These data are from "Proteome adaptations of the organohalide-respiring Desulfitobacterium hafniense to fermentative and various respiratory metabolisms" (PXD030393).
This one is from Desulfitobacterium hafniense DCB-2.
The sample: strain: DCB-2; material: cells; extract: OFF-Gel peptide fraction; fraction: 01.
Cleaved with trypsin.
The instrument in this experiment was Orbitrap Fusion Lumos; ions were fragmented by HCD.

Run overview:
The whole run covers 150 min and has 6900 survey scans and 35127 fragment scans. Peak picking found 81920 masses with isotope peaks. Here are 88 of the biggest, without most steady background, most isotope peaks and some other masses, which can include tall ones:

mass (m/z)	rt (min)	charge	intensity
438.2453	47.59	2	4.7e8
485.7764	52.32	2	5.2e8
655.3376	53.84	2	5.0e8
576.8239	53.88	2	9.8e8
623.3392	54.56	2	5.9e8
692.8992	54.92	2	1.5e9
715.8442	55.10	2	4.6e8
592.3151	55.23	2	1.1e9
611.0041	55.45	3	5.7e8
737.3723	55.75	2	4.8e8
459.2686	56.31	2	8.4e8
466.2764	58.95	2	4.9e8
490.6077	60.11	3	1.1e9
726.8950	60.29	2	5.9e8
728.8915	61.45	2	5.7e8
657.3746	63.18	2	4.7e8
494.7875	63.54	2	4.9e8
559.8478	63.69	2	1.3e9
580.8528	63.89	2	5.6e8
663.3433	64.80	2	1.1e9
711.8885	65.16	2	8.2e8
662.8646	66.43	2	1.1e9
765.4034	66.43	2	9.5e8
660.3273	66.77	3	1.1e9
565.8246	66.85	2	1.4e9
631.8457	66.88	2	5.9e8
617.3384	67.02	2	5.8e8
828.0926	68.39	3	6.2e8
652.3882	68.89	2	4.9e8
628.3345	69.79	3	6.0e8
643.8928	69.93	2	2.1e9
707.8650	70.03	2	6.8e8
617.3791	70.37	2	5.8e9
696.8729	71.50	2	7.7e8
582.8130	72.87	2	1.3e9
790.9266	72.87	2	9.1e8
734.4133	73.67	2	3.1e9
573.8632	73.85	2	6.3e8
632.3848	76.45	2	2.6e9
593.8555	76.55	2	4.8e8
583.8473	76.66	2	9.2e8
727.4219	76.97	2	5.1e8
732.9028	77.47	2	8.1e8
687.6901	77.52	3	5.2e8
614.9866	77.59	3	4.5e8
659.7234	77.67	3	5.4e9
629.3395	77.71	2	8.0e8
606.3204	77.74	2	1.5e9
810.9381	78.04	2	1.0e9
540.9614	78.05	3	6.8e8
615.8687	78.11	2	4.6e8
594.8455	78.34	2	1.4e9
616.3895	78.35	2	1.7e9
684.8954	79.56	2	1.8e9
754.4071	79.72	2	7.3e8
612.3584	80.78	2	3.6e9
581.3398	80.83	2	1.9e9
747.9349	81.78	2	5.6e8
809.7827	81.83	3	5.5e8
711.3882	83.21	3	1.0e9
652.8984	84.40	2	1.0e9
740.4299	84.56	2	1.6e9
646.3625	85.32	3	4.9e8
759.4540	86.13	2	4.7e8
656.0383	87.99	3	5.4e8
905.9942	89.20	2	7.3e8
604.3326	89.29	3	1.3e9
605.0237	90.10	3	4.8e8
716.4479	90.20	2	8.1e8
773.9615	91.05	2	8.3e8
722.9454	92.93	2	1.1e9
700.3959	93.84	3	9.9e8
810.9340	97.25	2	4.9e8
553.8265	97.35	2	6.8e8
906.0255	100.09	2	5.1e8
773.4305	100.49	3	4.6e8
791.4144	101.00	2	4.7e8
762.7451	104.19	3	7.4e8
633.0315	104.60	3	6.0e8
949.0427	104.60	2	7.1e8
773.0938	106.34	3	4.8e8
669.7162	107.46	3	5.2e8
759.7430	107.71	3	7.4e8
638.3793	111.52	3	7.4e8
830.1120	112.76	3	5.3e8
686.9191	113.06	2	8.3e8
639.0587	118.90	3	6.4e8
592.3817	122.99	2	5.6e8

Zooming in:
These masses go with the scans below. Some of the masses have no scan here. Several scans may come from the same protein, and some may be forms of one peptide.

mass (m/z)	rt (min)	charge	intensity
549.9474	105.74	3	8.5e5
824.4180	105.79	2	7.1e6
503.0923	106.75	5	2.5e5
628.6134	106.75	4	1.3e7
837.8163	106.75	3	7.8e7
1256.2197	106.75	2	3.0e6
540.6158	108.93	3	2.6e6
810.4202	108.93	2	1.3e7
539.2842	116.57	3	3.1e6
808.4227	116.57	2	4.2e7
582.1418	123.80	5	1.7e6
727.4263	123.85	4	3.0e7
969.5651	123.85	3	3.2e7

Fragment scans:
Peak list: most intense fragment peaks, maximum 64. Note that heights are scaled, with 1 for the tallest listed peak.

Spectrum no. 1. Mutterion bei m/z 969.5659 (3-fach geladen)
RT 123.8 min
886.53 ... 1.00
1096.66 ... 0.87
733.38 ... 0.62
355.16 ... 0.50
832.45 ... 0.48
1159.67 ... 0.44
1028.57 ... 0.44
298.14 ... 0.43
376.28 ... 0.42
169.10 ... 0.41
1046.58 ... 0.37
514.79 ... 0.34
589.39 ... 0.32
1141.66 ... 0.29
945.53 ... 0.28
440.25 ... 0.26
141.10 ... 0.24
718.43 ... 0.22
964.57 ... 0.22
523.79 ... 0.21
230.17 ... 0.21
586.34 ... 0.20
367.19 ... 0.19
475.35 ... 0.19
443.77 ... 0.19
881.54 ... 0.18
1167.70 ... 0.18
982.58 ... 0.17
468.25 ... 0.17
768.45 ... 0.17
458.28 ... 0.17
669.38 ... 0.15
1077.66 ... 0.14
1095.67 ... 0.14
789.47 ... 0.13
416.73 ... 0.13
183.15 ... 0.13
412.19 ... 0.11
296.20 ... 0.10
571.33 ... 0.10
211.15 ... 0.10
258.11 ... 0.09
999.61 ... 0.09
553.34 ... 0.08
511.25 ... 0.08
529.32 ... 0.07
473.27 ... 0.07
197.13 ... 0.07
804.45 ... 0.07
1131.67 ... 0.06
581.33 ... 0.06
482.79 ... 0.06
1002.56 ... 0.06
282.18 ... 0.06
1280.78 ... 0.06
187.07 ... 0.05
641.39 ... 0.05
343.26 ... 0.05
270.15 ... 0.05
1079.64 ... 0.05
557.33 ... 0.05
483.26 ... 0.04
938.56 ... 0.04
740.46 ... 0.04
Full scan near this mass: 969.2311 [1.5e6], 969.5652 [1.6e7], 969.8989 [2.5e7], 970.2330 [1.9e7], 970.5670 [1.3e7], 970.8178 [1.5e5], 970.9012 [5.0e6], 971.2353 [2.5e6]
Peptide call: [TMT6plex]-LDAGM[Oxidation]VLTLPAEGLLAPLPAENVK[TMT6plex]
Conf.: secure, 99%
Other candidates: -
From: Peptidoglycan-binding LysM (Dhaf_2273, B8FSU3)
Labelled peaks:
m/z 376.28: y1
m/z 475.35: y2
m/z 589.39: y3
m/z 718.43: y4
m/z 789.47: y5
m/z 886.53: y6
m/z 443.77: y6^2
m/z 999.61: y7
m/z 1096.66: y8
m/z 1167.70: y9
m/z 1280.78: y10
m/z 343.26: b1
m/z 458.28: b2
m/z 529.32: b3
m/z 586.34: b4
m/z 733.38: b5
m/z 832.45: b6
m/z 945.53: b7
m/z 1046.58: b8
m/z 1159.67: b9
m/z 982.58: y7-NH3
m/z 1079.64: y8-NH3
m/z 669.38: b5-CH4SO
m/z 768.45: b6-CH4SO
m/z 881.54: b7-CH4SO
m/z 1028.57: b8-H2O
m/z 1095.67: b9-CH4SO
m/z 1141.66: b9-H2O
m/z 804.45: a6
m/z 1131.67: a9
m/z 141.10: int PA-CO
m/z 169.10: int PA
m/z 183.15: int LP-CO
m/z 187.07: int DA
m/z 211.15: int LP
m/z 258.11: int AEG
m/z 282.18: int LPA
m/z 298.14: int PAE
m/z 355.16: int PAEG
m/z 412.19: int PAEN
m/z 468.25: int PAEGL
m/z 511.25: int PAENV
m/z 581.33: int PAEGLL
m/z 230.17: tag ion

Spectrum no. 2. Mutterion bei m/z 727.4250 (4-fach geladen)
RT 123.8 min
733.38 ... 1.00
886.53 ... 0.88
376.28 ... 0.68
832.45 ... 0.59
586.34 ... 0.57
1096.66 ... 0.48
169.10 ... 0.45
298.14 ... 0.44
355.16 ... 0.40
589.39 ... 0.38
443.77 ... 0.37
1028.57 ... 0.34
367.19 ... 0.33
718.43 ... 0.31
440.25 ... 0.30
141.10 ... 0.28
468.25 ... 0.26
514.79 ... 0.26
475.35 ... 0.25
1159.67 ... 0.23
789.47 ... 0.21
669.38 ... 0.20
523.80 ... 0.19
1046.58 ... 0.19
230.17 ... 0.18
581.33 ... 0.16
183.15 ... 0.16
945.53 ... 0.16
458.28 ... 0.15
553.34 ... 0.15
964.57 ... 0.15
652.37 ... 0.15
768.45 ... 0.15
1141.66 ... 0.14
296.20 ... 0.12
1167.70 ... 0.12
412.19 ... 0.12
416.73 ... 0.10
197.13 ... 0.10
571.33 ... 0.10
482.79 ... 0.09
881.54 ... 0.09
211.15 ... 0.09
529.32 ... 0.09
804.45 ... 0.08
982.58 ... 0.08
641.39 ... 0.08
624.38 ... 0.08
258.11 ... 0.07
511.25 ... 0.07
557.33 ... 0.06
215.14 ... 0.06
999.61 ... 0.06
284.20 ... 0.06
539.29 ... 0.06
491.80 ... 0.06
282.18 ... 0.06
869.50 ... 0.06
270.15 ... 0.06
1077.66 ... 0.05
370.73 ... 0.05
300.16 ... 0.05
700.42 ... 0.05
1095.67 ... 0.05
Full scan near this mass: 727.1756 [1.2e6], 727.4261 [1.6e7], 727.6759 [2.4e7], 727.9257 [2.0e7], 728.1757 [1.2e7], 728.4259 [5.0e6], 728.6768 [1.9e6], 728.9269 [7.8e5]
Same neutral mass as scan 1, at another charge and at about the same time. The peaks in common include scan 1's y3, y4, y5, y6, y6^2, y7, y8 and y9.
Peptide call: [TMT6plex]-LDAGM[Oxidation]VLTLPAEGLLAPLPAENVK[TMT6plex]
Conf.: secure, 99%
Other candidates: -
From: Peptidoglycan-binding LysM (Dhaf_2273, B8FSU3)
Labelled peaks:
m/z 376.28: y1
m/z 475.35: y2
m/z 589.39: y3
m/z 718.43: y4
m/z 789.47: y5
m/z 886.53: y6
m/z 443.77: y6^2
m/z 999.61: y7
m/z 1096.66: y8
m/z 1167.70: y9
m/z 458.28: b2
m/z 529.32: b3
m/z 586.34: b4
m/z 733.38: b5
m/z 832.45: b6
m/z 945.53: b7
m/z 1046.58: b8
m/z 1159.67: b9
m/z 700.42: y4-H2O
m/z 869.50: y6-NH3
m/z 982.58: y7-NH3
m/z 491.80: y7-NH3^2
m/z 669.38: b5-CH4SO
m/z 768.45: b6-CH4SO
m/z 881.54: b7-CH4SO
m/z 1028.57: b8-H2O
m/z 1095.67: b9-CH4SO
m/z 1141.66: b9-H2O
m/z 804.45: a6
m/z 141.10: int PA-CO
m/z 169.10: int PA
m/z 183.15: int LP-CO
m/z 197.13: int LT-H2O
m/z 211.15: int LP
m/z 215.14: int LT
m/z 258.11: int AEG
m/z 282.18: int LPA
m/z 284.20: int GLL
m/z 298.14: int PAE
m/z 300.16: int EGL
m/z 355.16: int PAEG
m/z 412.19: int PAEN
m/z 468.25: int PAEGL
m/z 511.25: int PAENV
m/z 581.33: int PAEGLL
m/z 230.17: tag ion

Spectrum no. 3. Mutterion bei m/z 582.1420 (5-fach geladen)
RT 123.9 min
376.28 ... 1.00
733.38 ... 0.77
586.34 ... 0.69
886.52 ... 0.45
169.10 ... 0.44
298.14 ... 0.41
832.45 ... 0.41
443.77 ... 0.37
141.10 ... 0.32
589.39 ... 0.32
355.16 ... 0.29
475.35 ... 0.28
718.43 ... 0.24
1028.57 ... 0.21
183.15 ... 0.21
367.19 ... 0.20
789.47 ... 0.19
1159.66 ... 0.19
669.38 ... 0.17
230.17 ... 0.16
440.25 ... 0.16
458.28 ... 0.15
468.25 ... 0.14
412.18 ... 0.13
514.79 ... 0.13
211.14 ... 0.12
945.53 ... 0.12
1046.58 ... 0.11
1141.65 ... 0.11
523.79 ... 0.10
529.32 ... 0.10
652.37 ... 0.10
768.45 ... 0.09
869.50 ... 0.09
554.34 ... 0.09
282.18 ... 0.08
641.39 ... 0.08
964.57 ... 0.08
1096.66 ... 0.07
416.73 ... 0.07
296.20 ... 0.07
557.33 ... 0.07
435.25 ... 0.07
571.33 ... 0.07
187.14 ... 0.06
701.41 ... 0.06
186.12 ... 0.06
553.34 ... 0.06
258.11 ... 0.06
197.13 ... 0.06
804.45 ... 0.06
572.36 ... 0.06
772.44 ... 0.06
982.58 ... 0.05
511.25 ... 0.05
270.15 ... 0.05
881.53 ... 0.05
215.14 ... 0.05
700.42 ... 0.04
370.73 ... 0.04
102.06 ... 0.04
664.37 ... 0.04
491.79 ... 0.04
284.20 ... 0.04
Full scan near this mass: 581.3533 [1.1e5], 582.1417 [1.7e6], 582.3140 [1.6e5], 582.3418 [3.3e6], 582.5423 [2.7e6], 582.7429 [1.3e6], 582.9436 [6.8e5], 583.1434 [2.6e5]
Same neutral mass as scan 1, at another charge and at about the same time. The peaks in common include that scan's y1, y2, y3, y4, y5, y6, y6^2 and y8.
Peptide call: [TMT6plex]-LDAGM[Oxidation]VLTLPAEGLLAPLPAENVK[TMT6plex]
Conf.: secure, 99%
Other candidates: -
From: Peptidoglycan-binding LysM (Dhaf_2273, B8FSU3)
Labelled peaks:
m/z 376.28: y1
m/z 475.35: y2
m/z 589.39: y3
m/z 718.43: y4
m/z 789.47: y5
m/z 886.52: y6
m/z 443.77: y6^2
m/z 1096.66: y8
m/z 458.28: b2
m/z 529.32: b3
m/z 586.34: b4
m/z 733.38: b5
m/z 832.45: b6
m/z 945.53: b7
m/z 1046.58: b8
m/z 1159.66: b9
m/z 572.36: y3-NH3
m/z 700.42: y4-H2O
m/z 701.41: y4-NH3
m/z 772.44: y5-NH3
m/z 869.50: y6-NH3
m/z 435.25: y6-NH3^2
m/z 982.58: y7-NH3
m/z 491.79: y7-NH3^2
m/z 669.38: b5-CH4SO
m/z 768.45: b6-CH4SO
m/z 881.53: b7-CH4SO
m/z 1028.57: b8-H2O
m/z 1141.65: b9-H2O
m/z 804.45: a6
m/z 141.10: int PA-CO
m/z 169.10: int PA
m/z 183.15: int LP-CO
m/z 187.14: int LT-CO
m/z 197.13: int LT-H2O
m/z 211.14: int LP
m/z 215.14: int LT
m/z 258.11: int AEG
m/z 282.18: int LPA
m/z 284.20: int GLL
m/z 298.14: int PAE
m/z 355.16: int PAEG
m/z 412.18: int PAEN
m/z 468.25: int PAEGL
m/z 511.25: int PAENV
m/z 102.06: imm(E)
m/z 230.17: tag ion

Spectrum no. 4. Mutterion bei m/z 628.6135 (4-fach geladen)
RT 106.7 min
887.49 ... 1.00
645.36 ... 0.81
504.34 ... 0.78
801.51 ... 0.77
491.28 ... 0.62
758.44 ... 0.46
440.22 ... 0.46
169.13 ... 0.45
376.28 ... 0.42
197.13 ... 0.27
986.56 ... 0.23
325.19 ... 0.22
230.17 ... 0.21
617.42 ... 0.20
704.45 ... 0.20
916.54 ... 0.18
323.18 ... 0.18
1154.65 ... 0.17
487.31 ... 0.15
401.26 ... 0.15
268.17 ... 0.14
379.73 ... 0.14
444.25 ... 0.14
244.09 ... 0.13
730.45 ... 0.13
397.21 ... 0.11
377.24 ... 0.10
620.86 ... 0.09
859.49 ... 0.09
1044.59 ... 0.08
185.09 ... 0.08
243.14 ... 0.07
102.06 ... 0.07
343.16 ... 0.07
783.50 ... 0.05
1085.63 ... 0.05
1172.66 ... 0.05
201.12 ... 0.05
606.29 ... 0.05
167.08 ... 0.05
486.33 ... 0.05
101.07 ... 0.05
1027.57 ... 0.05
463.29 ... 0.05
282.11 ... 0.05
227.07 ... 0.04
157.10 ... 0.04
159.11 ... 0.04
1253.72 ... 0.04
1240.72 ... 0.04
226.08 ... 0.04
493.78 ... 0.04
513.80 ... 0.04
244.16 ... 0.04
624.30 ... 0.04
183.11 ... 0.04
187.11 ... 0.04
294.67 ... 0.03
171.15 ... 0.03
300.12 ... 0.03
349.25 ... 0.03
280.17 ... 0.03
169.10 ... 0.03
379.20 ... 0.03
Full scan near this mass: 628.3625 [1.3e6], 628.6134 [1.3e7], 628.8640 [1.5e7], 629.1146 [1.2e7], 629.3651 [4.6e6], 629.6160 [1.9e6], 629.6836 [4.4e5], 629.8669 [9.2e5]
Peptide call: [TMT6plex]-FNPGLEVVSVPVQDPSIQK[TMT6plex]
Conf.: secure, 99%
Other candidates: -
From: Peptidoglycan-binding LysM (Dhaf_2273, B8FSU3)
Labelled peaks:
m/z 376.28: y1
m/z 504.34: y2
m/z 617.42: y3
m/z 704.45: y4
m/z 801.51: y5
m/z 401.26: y5^2
m/z 916.54: y6
m/z 1044.59: y7
m/z 1240.72: y9
m/z 620.86: y9^2
m/z 377.24: b1
m/z 491.28: b2
m/z 645.36: b4
m/z 758.44: b5
m/z 887.49: b6
m/z 986.56: b7
m/z 1085.63: b8
m/z 1172.66: b9
m/z 486.33: y2-H2O
m/z 487.31: y2-NH3
m/z 244.16: y2-NH3^2
m/z 783.50: y5-H2O
m/z 1027.57: y7-NH3
m/z 513.80: y7-H2O^2
m/z 1154.65: b9-H2O
m/z 1253.72: b10-H2O
m/z 349.25: a1
m/z 463.29: a2
m/z 730.45: a5
m/z 859.49: a6
m/z 157.10: int PS-CO
m/z 159.11: int VS-CO
m/z 167.08: int PS-H2O
m/z 169.10: int VS-H2O
m/z 169.13: int VP-CO
m/z 183.11: int SI-H2O
m/z 185.09: int PS
m/z 187.11: int VS
m/z 197.13: int VP
m/z 201.12: int SI
m/z 243.14: int LE
m/z 244.09: int QD
m/z 268.17: int PGL
m/z 282.11: int DPS-H2O
m/z 300.12: int DPS
m/z 325.19: int PVQ
m/z 343.16: int VQD
m/z 397.21: int PGLE
m/z 440.22: int PVQD
m/z 624.30: int PVQDPS
m/z 101.07: imm(Q)
m/z 102.06: imm(E)
m/z 230.17: tag ion

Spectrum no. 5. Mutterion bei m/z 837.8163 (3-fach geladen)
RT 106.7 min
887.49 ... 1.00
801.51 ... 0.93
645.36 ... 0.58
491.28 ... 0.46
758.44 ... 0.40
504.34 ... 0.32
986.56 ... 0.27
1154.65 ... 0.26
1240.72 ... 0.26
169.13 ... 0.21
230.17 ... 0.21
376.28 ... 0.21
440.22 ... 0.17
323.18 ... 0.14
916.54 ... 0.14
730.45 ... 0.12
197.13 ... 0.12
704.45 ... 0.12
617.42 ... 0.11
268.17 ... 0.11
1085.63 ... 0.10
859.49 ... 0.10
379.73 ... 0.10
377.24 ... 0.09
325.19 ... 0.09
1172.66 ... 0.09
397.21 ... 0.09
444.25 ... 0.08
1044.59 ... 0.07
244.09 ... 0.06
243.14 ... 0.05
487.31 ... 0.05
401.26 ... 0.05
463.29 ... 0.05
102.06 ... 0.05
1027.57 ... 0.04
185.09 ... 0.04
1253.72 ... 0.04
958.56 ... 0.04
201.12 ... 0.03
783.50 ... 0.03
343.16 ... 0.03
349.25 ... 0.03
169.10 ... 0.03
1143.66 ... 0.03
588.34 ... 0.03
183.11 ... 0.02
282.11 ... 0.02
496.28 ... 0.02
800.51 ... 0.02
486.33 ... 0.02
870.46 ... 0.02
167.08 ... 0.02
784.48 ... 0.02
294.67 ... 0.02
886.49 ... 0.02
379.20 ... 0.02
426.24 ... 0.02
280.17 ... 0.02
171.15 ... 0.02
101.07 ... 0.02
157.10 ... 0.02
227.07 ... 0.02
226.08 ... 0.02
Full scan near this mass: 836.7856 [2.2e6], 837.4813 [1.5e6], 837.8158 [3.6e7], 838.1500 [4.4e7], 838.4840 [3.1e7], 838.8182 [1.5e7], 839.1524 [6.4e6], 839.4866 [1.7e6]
The same neutral mass as scan 4, at another charge and at about the same time. Recurring here: that scan's y2, y3, y4, y5, y5^2, y6, y7 and y9.
Peptide call: [TMT6plex]-FNPGLEVVSVPVQDPSIQK[TMT6plex]
Conf.: secure, 99%
Other candidates: -
From: Peptidoglycan-binding LysM (Dhaf_2273, B8FSU3)
Labelled peaks:
m/z 376.28: y1
m/z 504.34: y2
m/z 617.42: y3
m/z 704.45: y4
m/z 801.51: y5
m/z 401.26: y5^2
m/z 916.54: y6
m/z 1044.59: y7
m/z 1143.66: y8
m/z 1240.72: y9
m/z 377.24: b1
m/z 491.28: b2
m/z 588.34: b3
m/z 645.36: b4
m/z 758.44: b5
m/z 887.49: b6
m/z 986.56: b7
m/z 1085.63: b8
m/z 1172.66: b9
m/z 486.33: y2-H2O
m/z 487.31: y2-NH3
m/z 783.50: y5-H2O
m/z 784.48: y5-NH3
m/z 1027.57: y7-NH3
m/z 870.46: b6-NH3
m/z 1154.65: b9-H2O
m/z 1253.72: b10-H2O
m/z 349.25: a1
m/z 463.29: a2
m/z 730.45: a5
m/z 859.49: a6
m/z 958.56: a7
m/z 157.10: int PS-CO
m/z 167.08: int PS-H2O
m/z 169.13: int VP-CO
m/z 183.11: int SI-H2O
m/z 185.09: int PS
m/z 197.13: int VP
m/z 201.12: int SI
m/z 243.14: int LE
m/z 244.09: int QD
m/z 268.17: int PGL
m/z 325.19: int PVQ
m/z 343.16: int VQD
m/z 397.21: int PGLE
m/z 426.24: int PSIQ
m/z 440.22: int PVQD
m/z 496.28: int PGLEV
m/z 101.07: imm(Q)
m/z 102.06: imm(E)
m/z 230.17: tag ion

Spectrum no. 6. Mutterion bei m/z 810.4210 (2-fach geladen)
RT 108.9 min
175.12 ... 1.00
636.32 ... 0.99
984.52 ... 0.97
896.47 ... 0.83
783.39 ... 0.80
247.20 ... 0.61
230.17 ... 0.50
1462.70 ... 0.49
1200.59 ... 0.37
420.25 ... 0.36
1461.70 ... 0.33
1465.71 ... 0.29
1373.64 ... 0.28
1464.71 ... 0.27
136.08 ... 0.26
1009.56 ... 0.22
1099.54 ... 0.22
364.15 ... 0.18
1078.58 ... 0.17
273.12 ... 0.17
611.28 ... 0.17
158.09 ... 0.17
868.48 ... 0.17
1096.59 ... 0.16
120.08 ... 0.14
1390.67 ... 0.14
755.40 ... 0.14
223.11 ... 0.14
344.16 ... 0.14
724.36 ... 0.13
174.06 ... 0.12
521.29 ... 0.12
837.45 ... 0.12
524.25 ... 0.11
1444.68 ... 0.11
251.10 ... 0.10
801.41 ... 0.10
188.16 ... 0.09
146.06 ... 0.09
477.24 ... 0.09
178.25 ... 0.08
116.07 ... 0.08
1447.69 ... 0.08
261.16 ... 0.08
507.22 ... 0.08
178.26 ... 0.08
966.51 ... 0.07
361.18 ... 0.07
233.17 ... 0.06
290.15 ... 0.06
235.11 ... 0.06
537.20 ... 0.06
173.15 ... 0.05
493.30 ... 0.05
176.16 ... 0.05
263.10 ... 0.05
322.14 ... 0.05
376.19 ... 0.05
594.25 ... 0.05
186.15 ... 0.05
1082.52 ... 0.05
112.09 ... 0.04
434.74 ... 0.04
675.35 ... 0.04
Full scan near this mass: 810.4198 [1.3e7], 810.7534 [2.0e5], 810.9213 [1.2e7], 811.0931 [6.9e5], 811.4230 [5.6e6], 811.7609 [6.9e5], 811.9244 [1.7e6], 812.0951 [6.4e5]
Peptide call: [TMT6plex]-W[Trp->Kynurenin]TDFLISYADR
Conf.: probable, 90%
Other candidates: -
From: Peptidoglycan-binding LysM (Dhaf_2273, B8FSU3)
Labelled peaks:
m/z 175.12: y1
m/z 290.15: y2
m/z 361.18: y3
m/z 524.25: y4
m/z 611.28: y5
m/z 724.36: y6
m/z 837.45: y7
m/z 984.52: y8
m/z 1099.54: y9
m/z 1200.59: y10
m/z 420.25: b1
m/z 521.29: b2
m/z 636.32: b3
m/z 783.39: b4
m/z 896.47: b5
m/z 1009.56: b6
m/z 1096.59: b7
m/z 158.09: y1-NH3
m/z 273.12: y2-NH3
m/z 344.16: y3-NH3
m/z 507.22: y4-NH3
m/z 594.25: y5-NH3
m/z 966.51: y8-H2O
m/z 1082.52: y9-NH3
m/z 1078.58: b7-H2O
m/z 493.30: a2
m/z 755.40: a4
m/z 868.48: a5
m/z 801.41: p-H2O^2
m/z 223.11: int SY-CO
m/z 233.17: int FL-CO
m/z 235.11: int YA
m/z 251.10: int SY
m/z 261.16: int FL
m/z 263.10: int DF
m/z 322.14: int SYA
m/z 364.15: int TDF
m/z 376.19: int DFL
m/z 477.24: int TDFL
m/z 112.09: imm(R-NH3)
m/z 120.08: imm(F)
m/z 136.08: imm(Y)
m/z 230.17: tag ion

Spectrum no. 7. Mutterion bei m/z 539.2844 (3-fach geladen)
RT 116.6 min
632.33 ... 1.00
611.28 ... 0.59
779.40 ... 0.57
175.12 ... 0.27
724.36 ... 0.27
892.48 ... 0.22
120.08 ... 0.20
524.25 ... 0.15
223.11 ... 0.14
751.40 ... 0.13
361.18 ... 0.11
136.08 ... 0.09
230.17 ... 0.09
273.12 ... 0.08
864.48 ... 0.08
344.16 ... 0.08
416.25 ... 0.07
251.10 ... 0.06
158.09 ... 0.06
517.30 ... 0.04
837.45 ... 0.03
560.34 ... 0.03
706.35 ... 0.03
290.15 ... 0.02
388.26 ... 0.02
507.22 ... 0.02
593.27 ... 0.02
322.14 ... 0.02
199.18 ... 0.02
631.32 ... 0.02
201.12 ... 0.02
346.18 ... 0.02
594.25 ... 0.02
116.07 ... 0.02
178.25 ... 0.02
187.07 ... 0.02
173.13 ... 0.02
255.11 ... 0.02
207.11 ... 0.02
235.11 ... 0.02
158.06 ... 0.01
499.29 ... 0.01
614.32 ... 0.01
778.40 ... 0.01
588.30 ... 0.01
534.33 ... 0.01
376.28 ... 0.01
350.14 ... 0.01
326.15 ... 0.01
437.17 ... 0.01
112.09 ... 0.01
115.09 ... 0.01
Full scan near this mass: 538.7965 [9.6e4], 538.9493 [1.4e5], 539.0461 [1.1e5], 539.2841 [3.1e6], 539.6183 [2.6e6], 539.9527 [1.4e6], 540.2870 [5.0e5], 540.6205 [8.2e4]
Against scan 6, this peptide measures about 4.00 Da lighter. Recurring here: scan 6's y1, y2, y3, y4, y5, y6 and y7. Shifted by that mass: scan 6's b1 to 416.25, b2 to 517.30, b3 to 632.33, b4 to 779.40, b5 to 892.48.
Peptide call: [TMT6plex]-WTDFLISYADR
Conf.: secure, 99%
Other candidates: -
From: Peptidoglycan-binding LysM (Dhaf_2273, B8FSU3)
Labelled peaks:
m/z 175.12: y1
m/z 290.15: y2
m/z 361.18: y3
m/z 524.25: y4
m/z 611.28: y5
m/z 724.36: y6
m/z 837.45: y7
m/z 416.25: b1
m/z 517.30: b2
m/z 632.33: b3
m/z 779.40: b4
m/z 892.48: b5
m/z 158.09: y1-NH3
m/z 273.12: y2-NH3
m/z 344.16: y3-NH3
m/z 507.22: y4-NH3
m/z 593.27: y5-H2O
m/z 594.25: y5-NH3
m/z 706.35: y6-H2O
m/z 499.29: b2-H2O
m/z 614.32: b3-H2O
m/z 388.26: a1
m/z 751.40: a4
m/z 864.48: a5
m/z 173.13: int IS-CO
m/z 187.07: int AD
m/z 201.12: int IS
m/z 207.11: int YA-CO
m/z 223.11: int SY-CO
m/z 235.11: int YA
m/z 251.10: int SY
m/z 322.14: int SYA
m/z 350.14: int YAD
m/z 437.17: int SYAD
m/z 112.09: imm(R-NH3)
m/z 120.08: imm(F)
m/z 136.08: imm(Y)
m/z 230.17: tag ion

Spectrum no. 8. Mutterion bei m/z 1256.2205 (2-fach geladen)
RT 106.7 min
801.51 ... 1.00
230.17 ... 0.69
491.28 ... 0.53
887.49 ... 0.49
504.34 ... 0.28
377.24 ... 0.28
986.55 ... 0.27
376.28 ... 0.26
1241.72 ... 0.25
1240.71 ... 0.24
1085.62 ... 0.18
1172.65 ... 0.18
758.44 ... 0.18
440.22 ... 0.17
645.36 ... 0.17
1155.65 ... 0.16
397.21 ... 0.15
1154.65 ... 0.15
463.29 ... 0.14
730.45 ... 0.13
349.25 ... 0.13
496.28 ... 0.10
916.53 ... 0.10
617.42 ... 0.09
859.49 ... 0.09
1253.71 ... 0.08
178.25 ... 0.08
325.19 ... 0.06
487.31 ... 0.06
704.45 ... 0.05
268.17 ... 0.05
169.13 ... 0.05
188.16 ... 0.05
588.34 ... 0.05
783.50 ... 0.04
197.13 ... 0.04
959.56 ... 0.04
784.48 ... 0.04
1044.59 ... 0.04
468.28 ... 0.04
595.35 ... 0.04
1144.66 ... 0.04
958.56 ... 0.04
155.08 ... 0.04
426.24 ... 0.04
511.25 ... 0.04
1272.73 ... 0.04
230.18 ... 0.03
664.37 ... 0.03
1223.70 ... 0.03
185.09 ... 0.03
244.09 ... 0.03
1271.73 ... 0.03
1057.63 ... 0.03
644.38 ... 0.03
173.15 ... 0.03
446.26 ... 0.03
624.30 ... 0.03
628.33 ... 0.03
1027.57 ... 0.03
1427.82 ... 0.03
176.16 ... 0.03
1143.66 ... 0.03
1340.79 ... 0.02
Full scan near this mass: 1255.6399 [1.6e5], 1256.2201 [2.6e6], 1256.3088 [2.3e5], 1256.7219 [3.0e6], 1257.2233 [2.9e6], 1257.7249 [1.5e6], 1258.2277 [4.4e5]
Same neutral mass as scan 5, at another charge and at about the same time. Shared peaks include that scan's y2, y3, y4, y5, y6, y7, y8 and y9.
Peptide call: [TMT6plex]-FNPGLEVVSVPVQDPSIQK[TMT6plex]
Conf.: secure, 99%
Other candidates: -
From: Peptidoglycan-binding LysM (Dhaf_2273, B8FSU3)
Labelled peaks:
m/z 376.28: y1
m/z 504.34: y2
m/z 617.42: y3
m/z 704.45: y4
m/z 801.51: y5
m/z 916.53: y6
m/z 1044.59: y7
m/z 1143.66: y8
m/z 1240.71: y9
m/z 377.24: b1
m/z 491.28: b2
m/z 588.34: b3
m/z 645.36: b4
m/z 758.44: b5
m/z 887.49: b6
m/z 986.55: b7
m/z 1085.62: b8
m/z 1172.65: b9
m/z 1271.73: b10
m/z 487.31: y2-NH3
m/z 783.50: y5-H2O
m/z 784.48: y5-NH3
m/z 1027.57: y7-NH3
m/z 1223.70: y9-NH3
m/z 628.33: b4-NH3
m/z 1154.65: b9-H2O
m/z 1253.71: b10-H2O
m/z 349.25: a1
m/z 463.29: a2
m/z 730.45: a5
m/z 859.49: a6
m/z 958.56: a7
m/z 1057.63: a8
m/z 1144.66: a9
m/z 155.08: int PG
m/z 169.13: int VP-CO
m/z 185.09: int PS
m/z 197.13: int VP
m/z 244.09: int QD
m/z 268.17: int PGL
m/z 325.19: int PVQ
m/z 397.21: int PGLE
m/z 426.24: int PSIQ
m/z 440.22: int PVQD
m/z 496.28: int PGLEV
m/z 595.35: int PGLEVV
m/z 624.30: int PVQDPS
m/z 230.17: tag ion
m/z 959.56: a7 M+1
m/z 1155.65: b9-H2O M+1
m/z 1241.72: y9 M+1
m/z 1272.73: b10 M+1

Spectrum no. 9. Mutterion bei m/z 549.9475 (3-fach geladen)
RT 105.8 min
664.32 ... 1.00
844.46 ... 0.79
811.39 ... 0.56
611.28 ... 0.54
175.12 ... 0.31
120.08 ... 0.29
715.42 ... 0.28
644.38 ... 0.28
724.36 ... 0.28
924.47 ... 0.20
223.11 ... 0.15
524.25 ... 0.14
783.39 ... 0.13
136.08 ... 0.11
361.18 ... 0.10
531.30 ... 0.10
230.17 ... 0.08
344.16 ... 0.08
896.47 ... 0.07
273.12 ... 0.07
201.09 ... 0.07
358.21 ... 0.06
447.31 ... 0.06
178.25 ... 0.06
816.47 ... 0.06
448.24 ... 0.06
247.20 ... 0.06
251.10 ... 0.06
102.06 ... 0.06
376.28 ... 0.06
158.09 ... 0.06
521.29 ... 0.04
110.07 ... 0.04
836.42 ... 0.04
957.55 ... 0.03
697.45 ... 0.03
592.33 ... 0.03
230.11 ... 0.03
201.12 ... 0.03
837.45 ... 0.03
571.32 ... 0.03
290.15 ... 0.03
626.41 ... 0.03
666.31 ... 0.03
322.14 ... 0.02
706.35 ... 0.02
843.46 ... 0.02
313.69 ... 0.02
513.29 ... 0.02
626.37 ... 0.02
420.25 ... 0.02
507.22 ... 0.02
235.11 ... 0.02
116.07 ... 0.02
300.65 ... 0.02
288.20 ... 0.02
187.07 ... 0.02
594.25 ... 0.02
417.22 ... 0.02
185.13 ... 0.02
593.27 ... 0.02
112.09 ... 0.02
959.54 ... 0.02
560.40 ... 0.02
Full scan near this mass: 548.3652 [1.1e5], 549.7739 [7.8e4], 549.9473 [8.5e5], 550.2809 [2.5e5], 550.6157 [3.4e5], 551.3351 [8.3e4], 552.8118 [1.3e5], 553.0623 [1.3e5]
Against scan 7, this peptide measures about 31.99 Da heavier. Recurring here: scan 7's y1, y2, y3, y4, y5, y6 and y7. Moved by the same mass: scan 7's b1 to 448.24, b3 to 664.32, b4 to 811.39, b5 to 924.47.
Peptide call: [TMT6plex]-W[Dioxidation]TDFLISYADR
Conf.: probable, 90%
Other candidates: -
From: Peptidoglycan-binding LysM (Dhaf_2273, B8FSU3)
Labelled peaks:
m/z 175.12: y1
m/z 290.15: y2
m/z 361.18: y3
m/z 524.25: y4
m/z 611.28: y5
m/z 724.36: y6
m/z 837.45: y7
m/z 448.24: b1
m/z 664.32: b3
m/z 811.39: b4
m/z 924.47: b5
m/z 158.09: y1-NH3
m/z 273.12: y2-NH3
m/z 344.16: y3-NH3
m/z 507.22: y4-NH3
m/z 593.27: y5-H2O
m/z 594.25: y5-NH3
m/z 706.35: y6-H2O
m/z 420.25: a1
m/z 521.29: a2
m/z 783.39: a4
m/z 896.47: a5
m/z 187.07: int AD
m/z 201.12: int IS
m/z 223.11: int SY-CO
m/z 235.11: int YA
m/z 251.10: int SY
m/z 322.14: int SYA
m/z 112.09: imm(R-NH3)
m/z 120.08: imm(F)
m/z 136.08: imm(Y)
m/z 230.17: tag ion

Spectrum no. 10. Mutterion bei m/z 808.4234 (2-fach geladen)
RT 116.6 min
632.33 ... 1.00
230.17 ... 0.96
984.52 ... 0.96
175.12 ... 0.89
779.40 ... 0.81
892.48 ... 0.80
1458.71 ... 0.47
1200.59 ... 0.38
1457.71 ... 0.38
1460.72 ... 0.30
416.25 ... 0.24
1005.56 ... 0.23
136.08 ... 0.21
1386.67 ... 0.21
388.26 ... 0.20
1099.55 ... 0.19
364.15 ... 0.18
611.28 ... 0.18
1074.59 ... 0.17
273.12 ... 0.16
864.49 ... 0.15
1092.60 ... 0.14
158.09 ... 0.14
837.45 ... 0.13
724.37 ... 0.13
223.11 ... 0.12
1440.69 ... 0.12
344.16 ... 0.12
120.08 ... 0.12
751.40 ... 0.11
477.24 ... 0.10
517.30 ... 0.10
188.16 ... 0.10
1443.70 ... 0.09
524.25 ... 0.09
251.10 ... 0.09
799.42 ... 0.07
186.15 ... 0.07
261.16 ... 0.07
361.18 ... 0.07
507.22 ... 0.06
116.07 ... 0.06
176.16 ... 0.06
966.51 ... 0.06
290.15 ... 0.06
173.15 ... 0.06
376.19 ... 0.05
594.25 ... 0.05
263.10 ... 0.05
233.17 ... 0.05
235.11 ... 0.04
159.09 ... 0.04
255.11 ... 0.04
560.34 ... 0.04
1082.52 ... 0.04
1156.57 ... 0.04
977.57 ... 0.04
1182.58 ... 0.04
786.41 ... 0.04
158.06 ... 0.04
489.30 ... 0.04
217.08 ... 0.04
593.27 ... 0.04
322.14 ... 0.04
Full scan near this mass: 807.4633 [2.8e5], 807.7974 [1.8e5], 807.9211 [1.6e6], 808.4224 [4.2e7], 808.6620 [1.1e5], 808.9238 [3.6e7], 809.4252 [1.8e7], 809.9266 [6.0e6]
The same neutral mass as scan 7, at another charge and at about the same time. Shared peaks include scan 7's b5, y1, y2, y3, y4, y5, y6 and y7.
Peptide call: [TMT6plex]-WTDFLISYADR
Conf.: secure, 99%
Other candidates: -
From: Peptidoglycan-binding LysM (Dhaf_2273, B8FSU3)
Labelled peaks:
m/z 175.12: y1
m/z 290.15: y2
m/z 361.18: y3
m/z 524.25: y4
m/z 611.28: y5
m/z 724.37: y6
m/z 837.45: y7
m/z 984.52: y8
m/z 1099.55: y9
m/z 1200.59: y10
m/z 416.25: b1
m/z 517.30: b2
m/z 632.33: b3
m/z 779.40: b4
m/z 892.48: b5
m/z 1005.56: b6
m/z 1092.60: b7
m/z 158.09: y1-NH3
m/z 273.12: y2-NH3
m/z 344.16: y3-NH3
m/z 507.22: y4-NH3
m/z 593.27: y5-H2O
m/z 594.25: y5-NH3
m/z 966.51: y8-H2O
m/z 1082.52: y9-NH3
m/z 1182.58: y10-H2O
m/z 1074.59: b7-H2O
m/z 388.26: a1
m/z 489.30: a2
m/z 751.40: a4
m/z 864.49: a5
m/z 977.57: a6
m/z 799.42: p-H2O^2
m/z 217.08: int TD
m/z 223.11: int SY-CO
m/z 233.17: int FL-CO
m/z 235.11: int YA
m/z 251.10: int SY
m/z 261.16: int FL
m/z 263.10: int DF
m/z 322.14: int SYA
m/z 364.15: int TDF
m/z 376.19: int DFL
m/z 477.24: int TDFL
m/z 120.08: imm(F)
m/z 136.08: imm(Y)
m/z 159.09: imm(W)
m/z 230.17: tag ion

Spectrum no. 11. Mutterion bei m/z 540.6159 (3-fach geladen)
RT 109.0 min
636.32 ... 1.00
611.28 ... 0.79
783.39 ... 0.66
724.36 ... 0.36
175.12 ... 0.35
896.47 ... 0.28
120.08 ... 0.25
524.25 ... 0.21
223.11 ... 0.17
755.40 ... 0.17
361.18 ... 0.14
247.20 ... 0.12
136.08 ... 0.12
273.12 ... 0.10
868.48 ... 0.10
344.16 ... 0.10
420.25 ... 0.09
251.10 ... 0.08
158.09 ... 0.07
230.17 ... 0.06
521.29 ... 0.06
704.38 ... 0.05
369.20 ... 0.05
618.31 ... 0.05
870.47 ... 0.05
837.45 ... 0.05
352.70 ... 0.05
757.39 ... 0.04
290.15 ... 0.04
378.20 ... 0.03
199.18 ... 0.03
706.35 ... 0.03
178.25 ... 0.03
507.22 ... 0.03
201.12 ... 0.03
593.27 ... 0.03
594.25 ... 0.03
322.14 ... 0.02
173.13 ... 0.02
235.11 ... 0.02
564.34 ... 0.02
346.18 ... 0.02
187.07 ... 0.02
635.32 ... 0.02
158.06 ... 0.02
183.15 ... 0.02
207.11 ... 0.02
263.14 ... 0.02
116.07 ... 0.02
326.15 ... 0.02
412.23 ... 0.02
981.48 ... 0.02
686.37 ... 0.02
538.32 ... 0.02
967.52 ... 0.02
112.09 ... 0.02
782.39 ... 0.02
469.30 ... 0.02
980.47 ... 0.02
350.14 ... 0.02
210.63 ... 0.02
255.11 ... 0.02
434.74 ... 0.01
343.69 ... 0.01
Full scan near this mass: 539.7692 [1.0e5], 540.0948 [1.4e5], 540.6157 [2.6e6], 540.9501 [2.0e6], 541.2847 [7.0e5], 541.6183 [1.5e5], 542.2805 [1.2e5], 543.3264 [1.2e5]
Same neutral mass as scan 6, in a different charge state and at about the same time. Shared peaks include scan 6's b5, y1, y2, y3, y4, y5, y6 and y7.
Peptide call: [TMT6plex]-W[Trp->Kynurenin]TDFLISYADR
Conf.: probable, 90%
Other candidates: -
From: Peptidoglycan-binding LysM (Dhaf_2273, B8FSU3)
Labelled peaks:
m/z 175.12: y1
m/z 290.15: y2
m/z 361.18: y3
m/z 524.25: y4
m/z 611.28: y5
m/z 724.36: y6
m/z 837.45: y7
m/z 420.25: b1
m/z 521.29: b2
m/z 636.32: b3
m/z 783.39: b4
m/z 896.47: b5
m/z 158.09: y1-NH3
m/z 273.12: y2-NH3
m/z 344.16: y3-NH3
m/z 507.22: y4-NH3
m/z 593.27: y5-H2O
m/z 594.25: y5-NH3
m/z 706.35: y6-H2O
m/z 618.31: b3-H2O
m/z 755.40: a4
m/z 868.48: a5
m/z 173.13: int IS-CO
m/z 187.07: int AD
m/z 201.12: int IS
m/z 207.11: int YA-CO
m/z 223.11: int SY-CO
m/z 235.11: int YA
m/z 251.10: int SY
m/z 322.14: int SYA
m/z 350.14: int YAD
m/z 112.09: imm(R-NH3)
m/z 120.08: imm(F)
m/z 136.08: imm(Y)
m/z 230.17: tag ion

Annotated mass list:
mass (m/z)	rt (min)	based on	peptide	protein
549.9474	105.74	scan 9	[TMT6plex]-W[Dioxidation]TDFLISYADR	Peptidoglycan-binding LysM (B8FSU3)
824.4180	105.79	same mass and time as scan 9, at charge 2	[TMT6plex]-W[Dioxidation]TDFLISYADR	Peptidoglycan-binding LysM (B8FSU3)
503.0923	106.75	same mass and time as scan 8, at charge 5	[TMT6plex]-FNPGLEVVSVPVQDPSIQK[TMT6plex]	Peptidoglycan-binding LysM (B8FSU3)
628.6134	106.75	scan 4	[TMT6plex]-FNPGLEVVSVPVQDPSIQK[TMT6plex]	Peptidoglycan-binding LysM (B8FSU3)
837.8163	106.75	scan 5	[TMT6plex]-FNPGLEVVSVPVQDPSIQK[TMT6plex]	Peptidoglycan-binding LysM (B8FSU3)
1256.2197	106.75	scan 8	[TMT6plex]-FNPGLEVVSVPVQDPSIQK[TMT6plex]	Peptidoglycan-binding LysM (B8FSU3)
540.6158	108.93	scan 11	[TMT6plex]-W[Trp->Kynurenin]TDFLISYADR	Peptidoglycan-binding LysM (B8FSU3)
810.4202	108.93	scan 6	[TMT6plex]-W[Trp->Kynurenin]TDFLISYADR	Peptidoglycan-binding LysM (B8FSU3)
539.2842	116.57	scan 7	[TMT6plex]-WTDFLISYADR	Peptidoglycan-binding LysM (B8FSU3)
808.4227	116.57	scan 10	[TMT6plex]-WTDFLISYADR	Peptidoglycan-binding LysM (B8FSU3)
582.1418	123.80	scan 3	[TMT6plex]-LDAGM[Oxidation]VLTLPAEGLLAPLPAENVK[TMT6plex]	Peptidoglycan-binding LysM (B8FSU3)
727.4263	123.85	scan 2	[TMT6plex]-LDAGM[Oxidation]VLTLPAEGLLAPLPAENVK[TMT6plex]	Peptidoglycan-binding LysM (B8FSU3)
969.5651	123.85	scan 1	[TMT6plex]-LDAGM[Oxidation]VLTLPAEGLLAPLPAENVK[TMT6plex]	Peptidoglycan-binding LysM (B8FSU3)

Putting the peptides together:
- Scans 1, 2, 3, 4, 5, 6, 7, 8, 9, 10 and 11: 3 peptides of Peptidoglycan-binding LysM (Dhaf_2273, B8FSU3). These scans cover residues 180-209 and 471-494 of its 546 residues.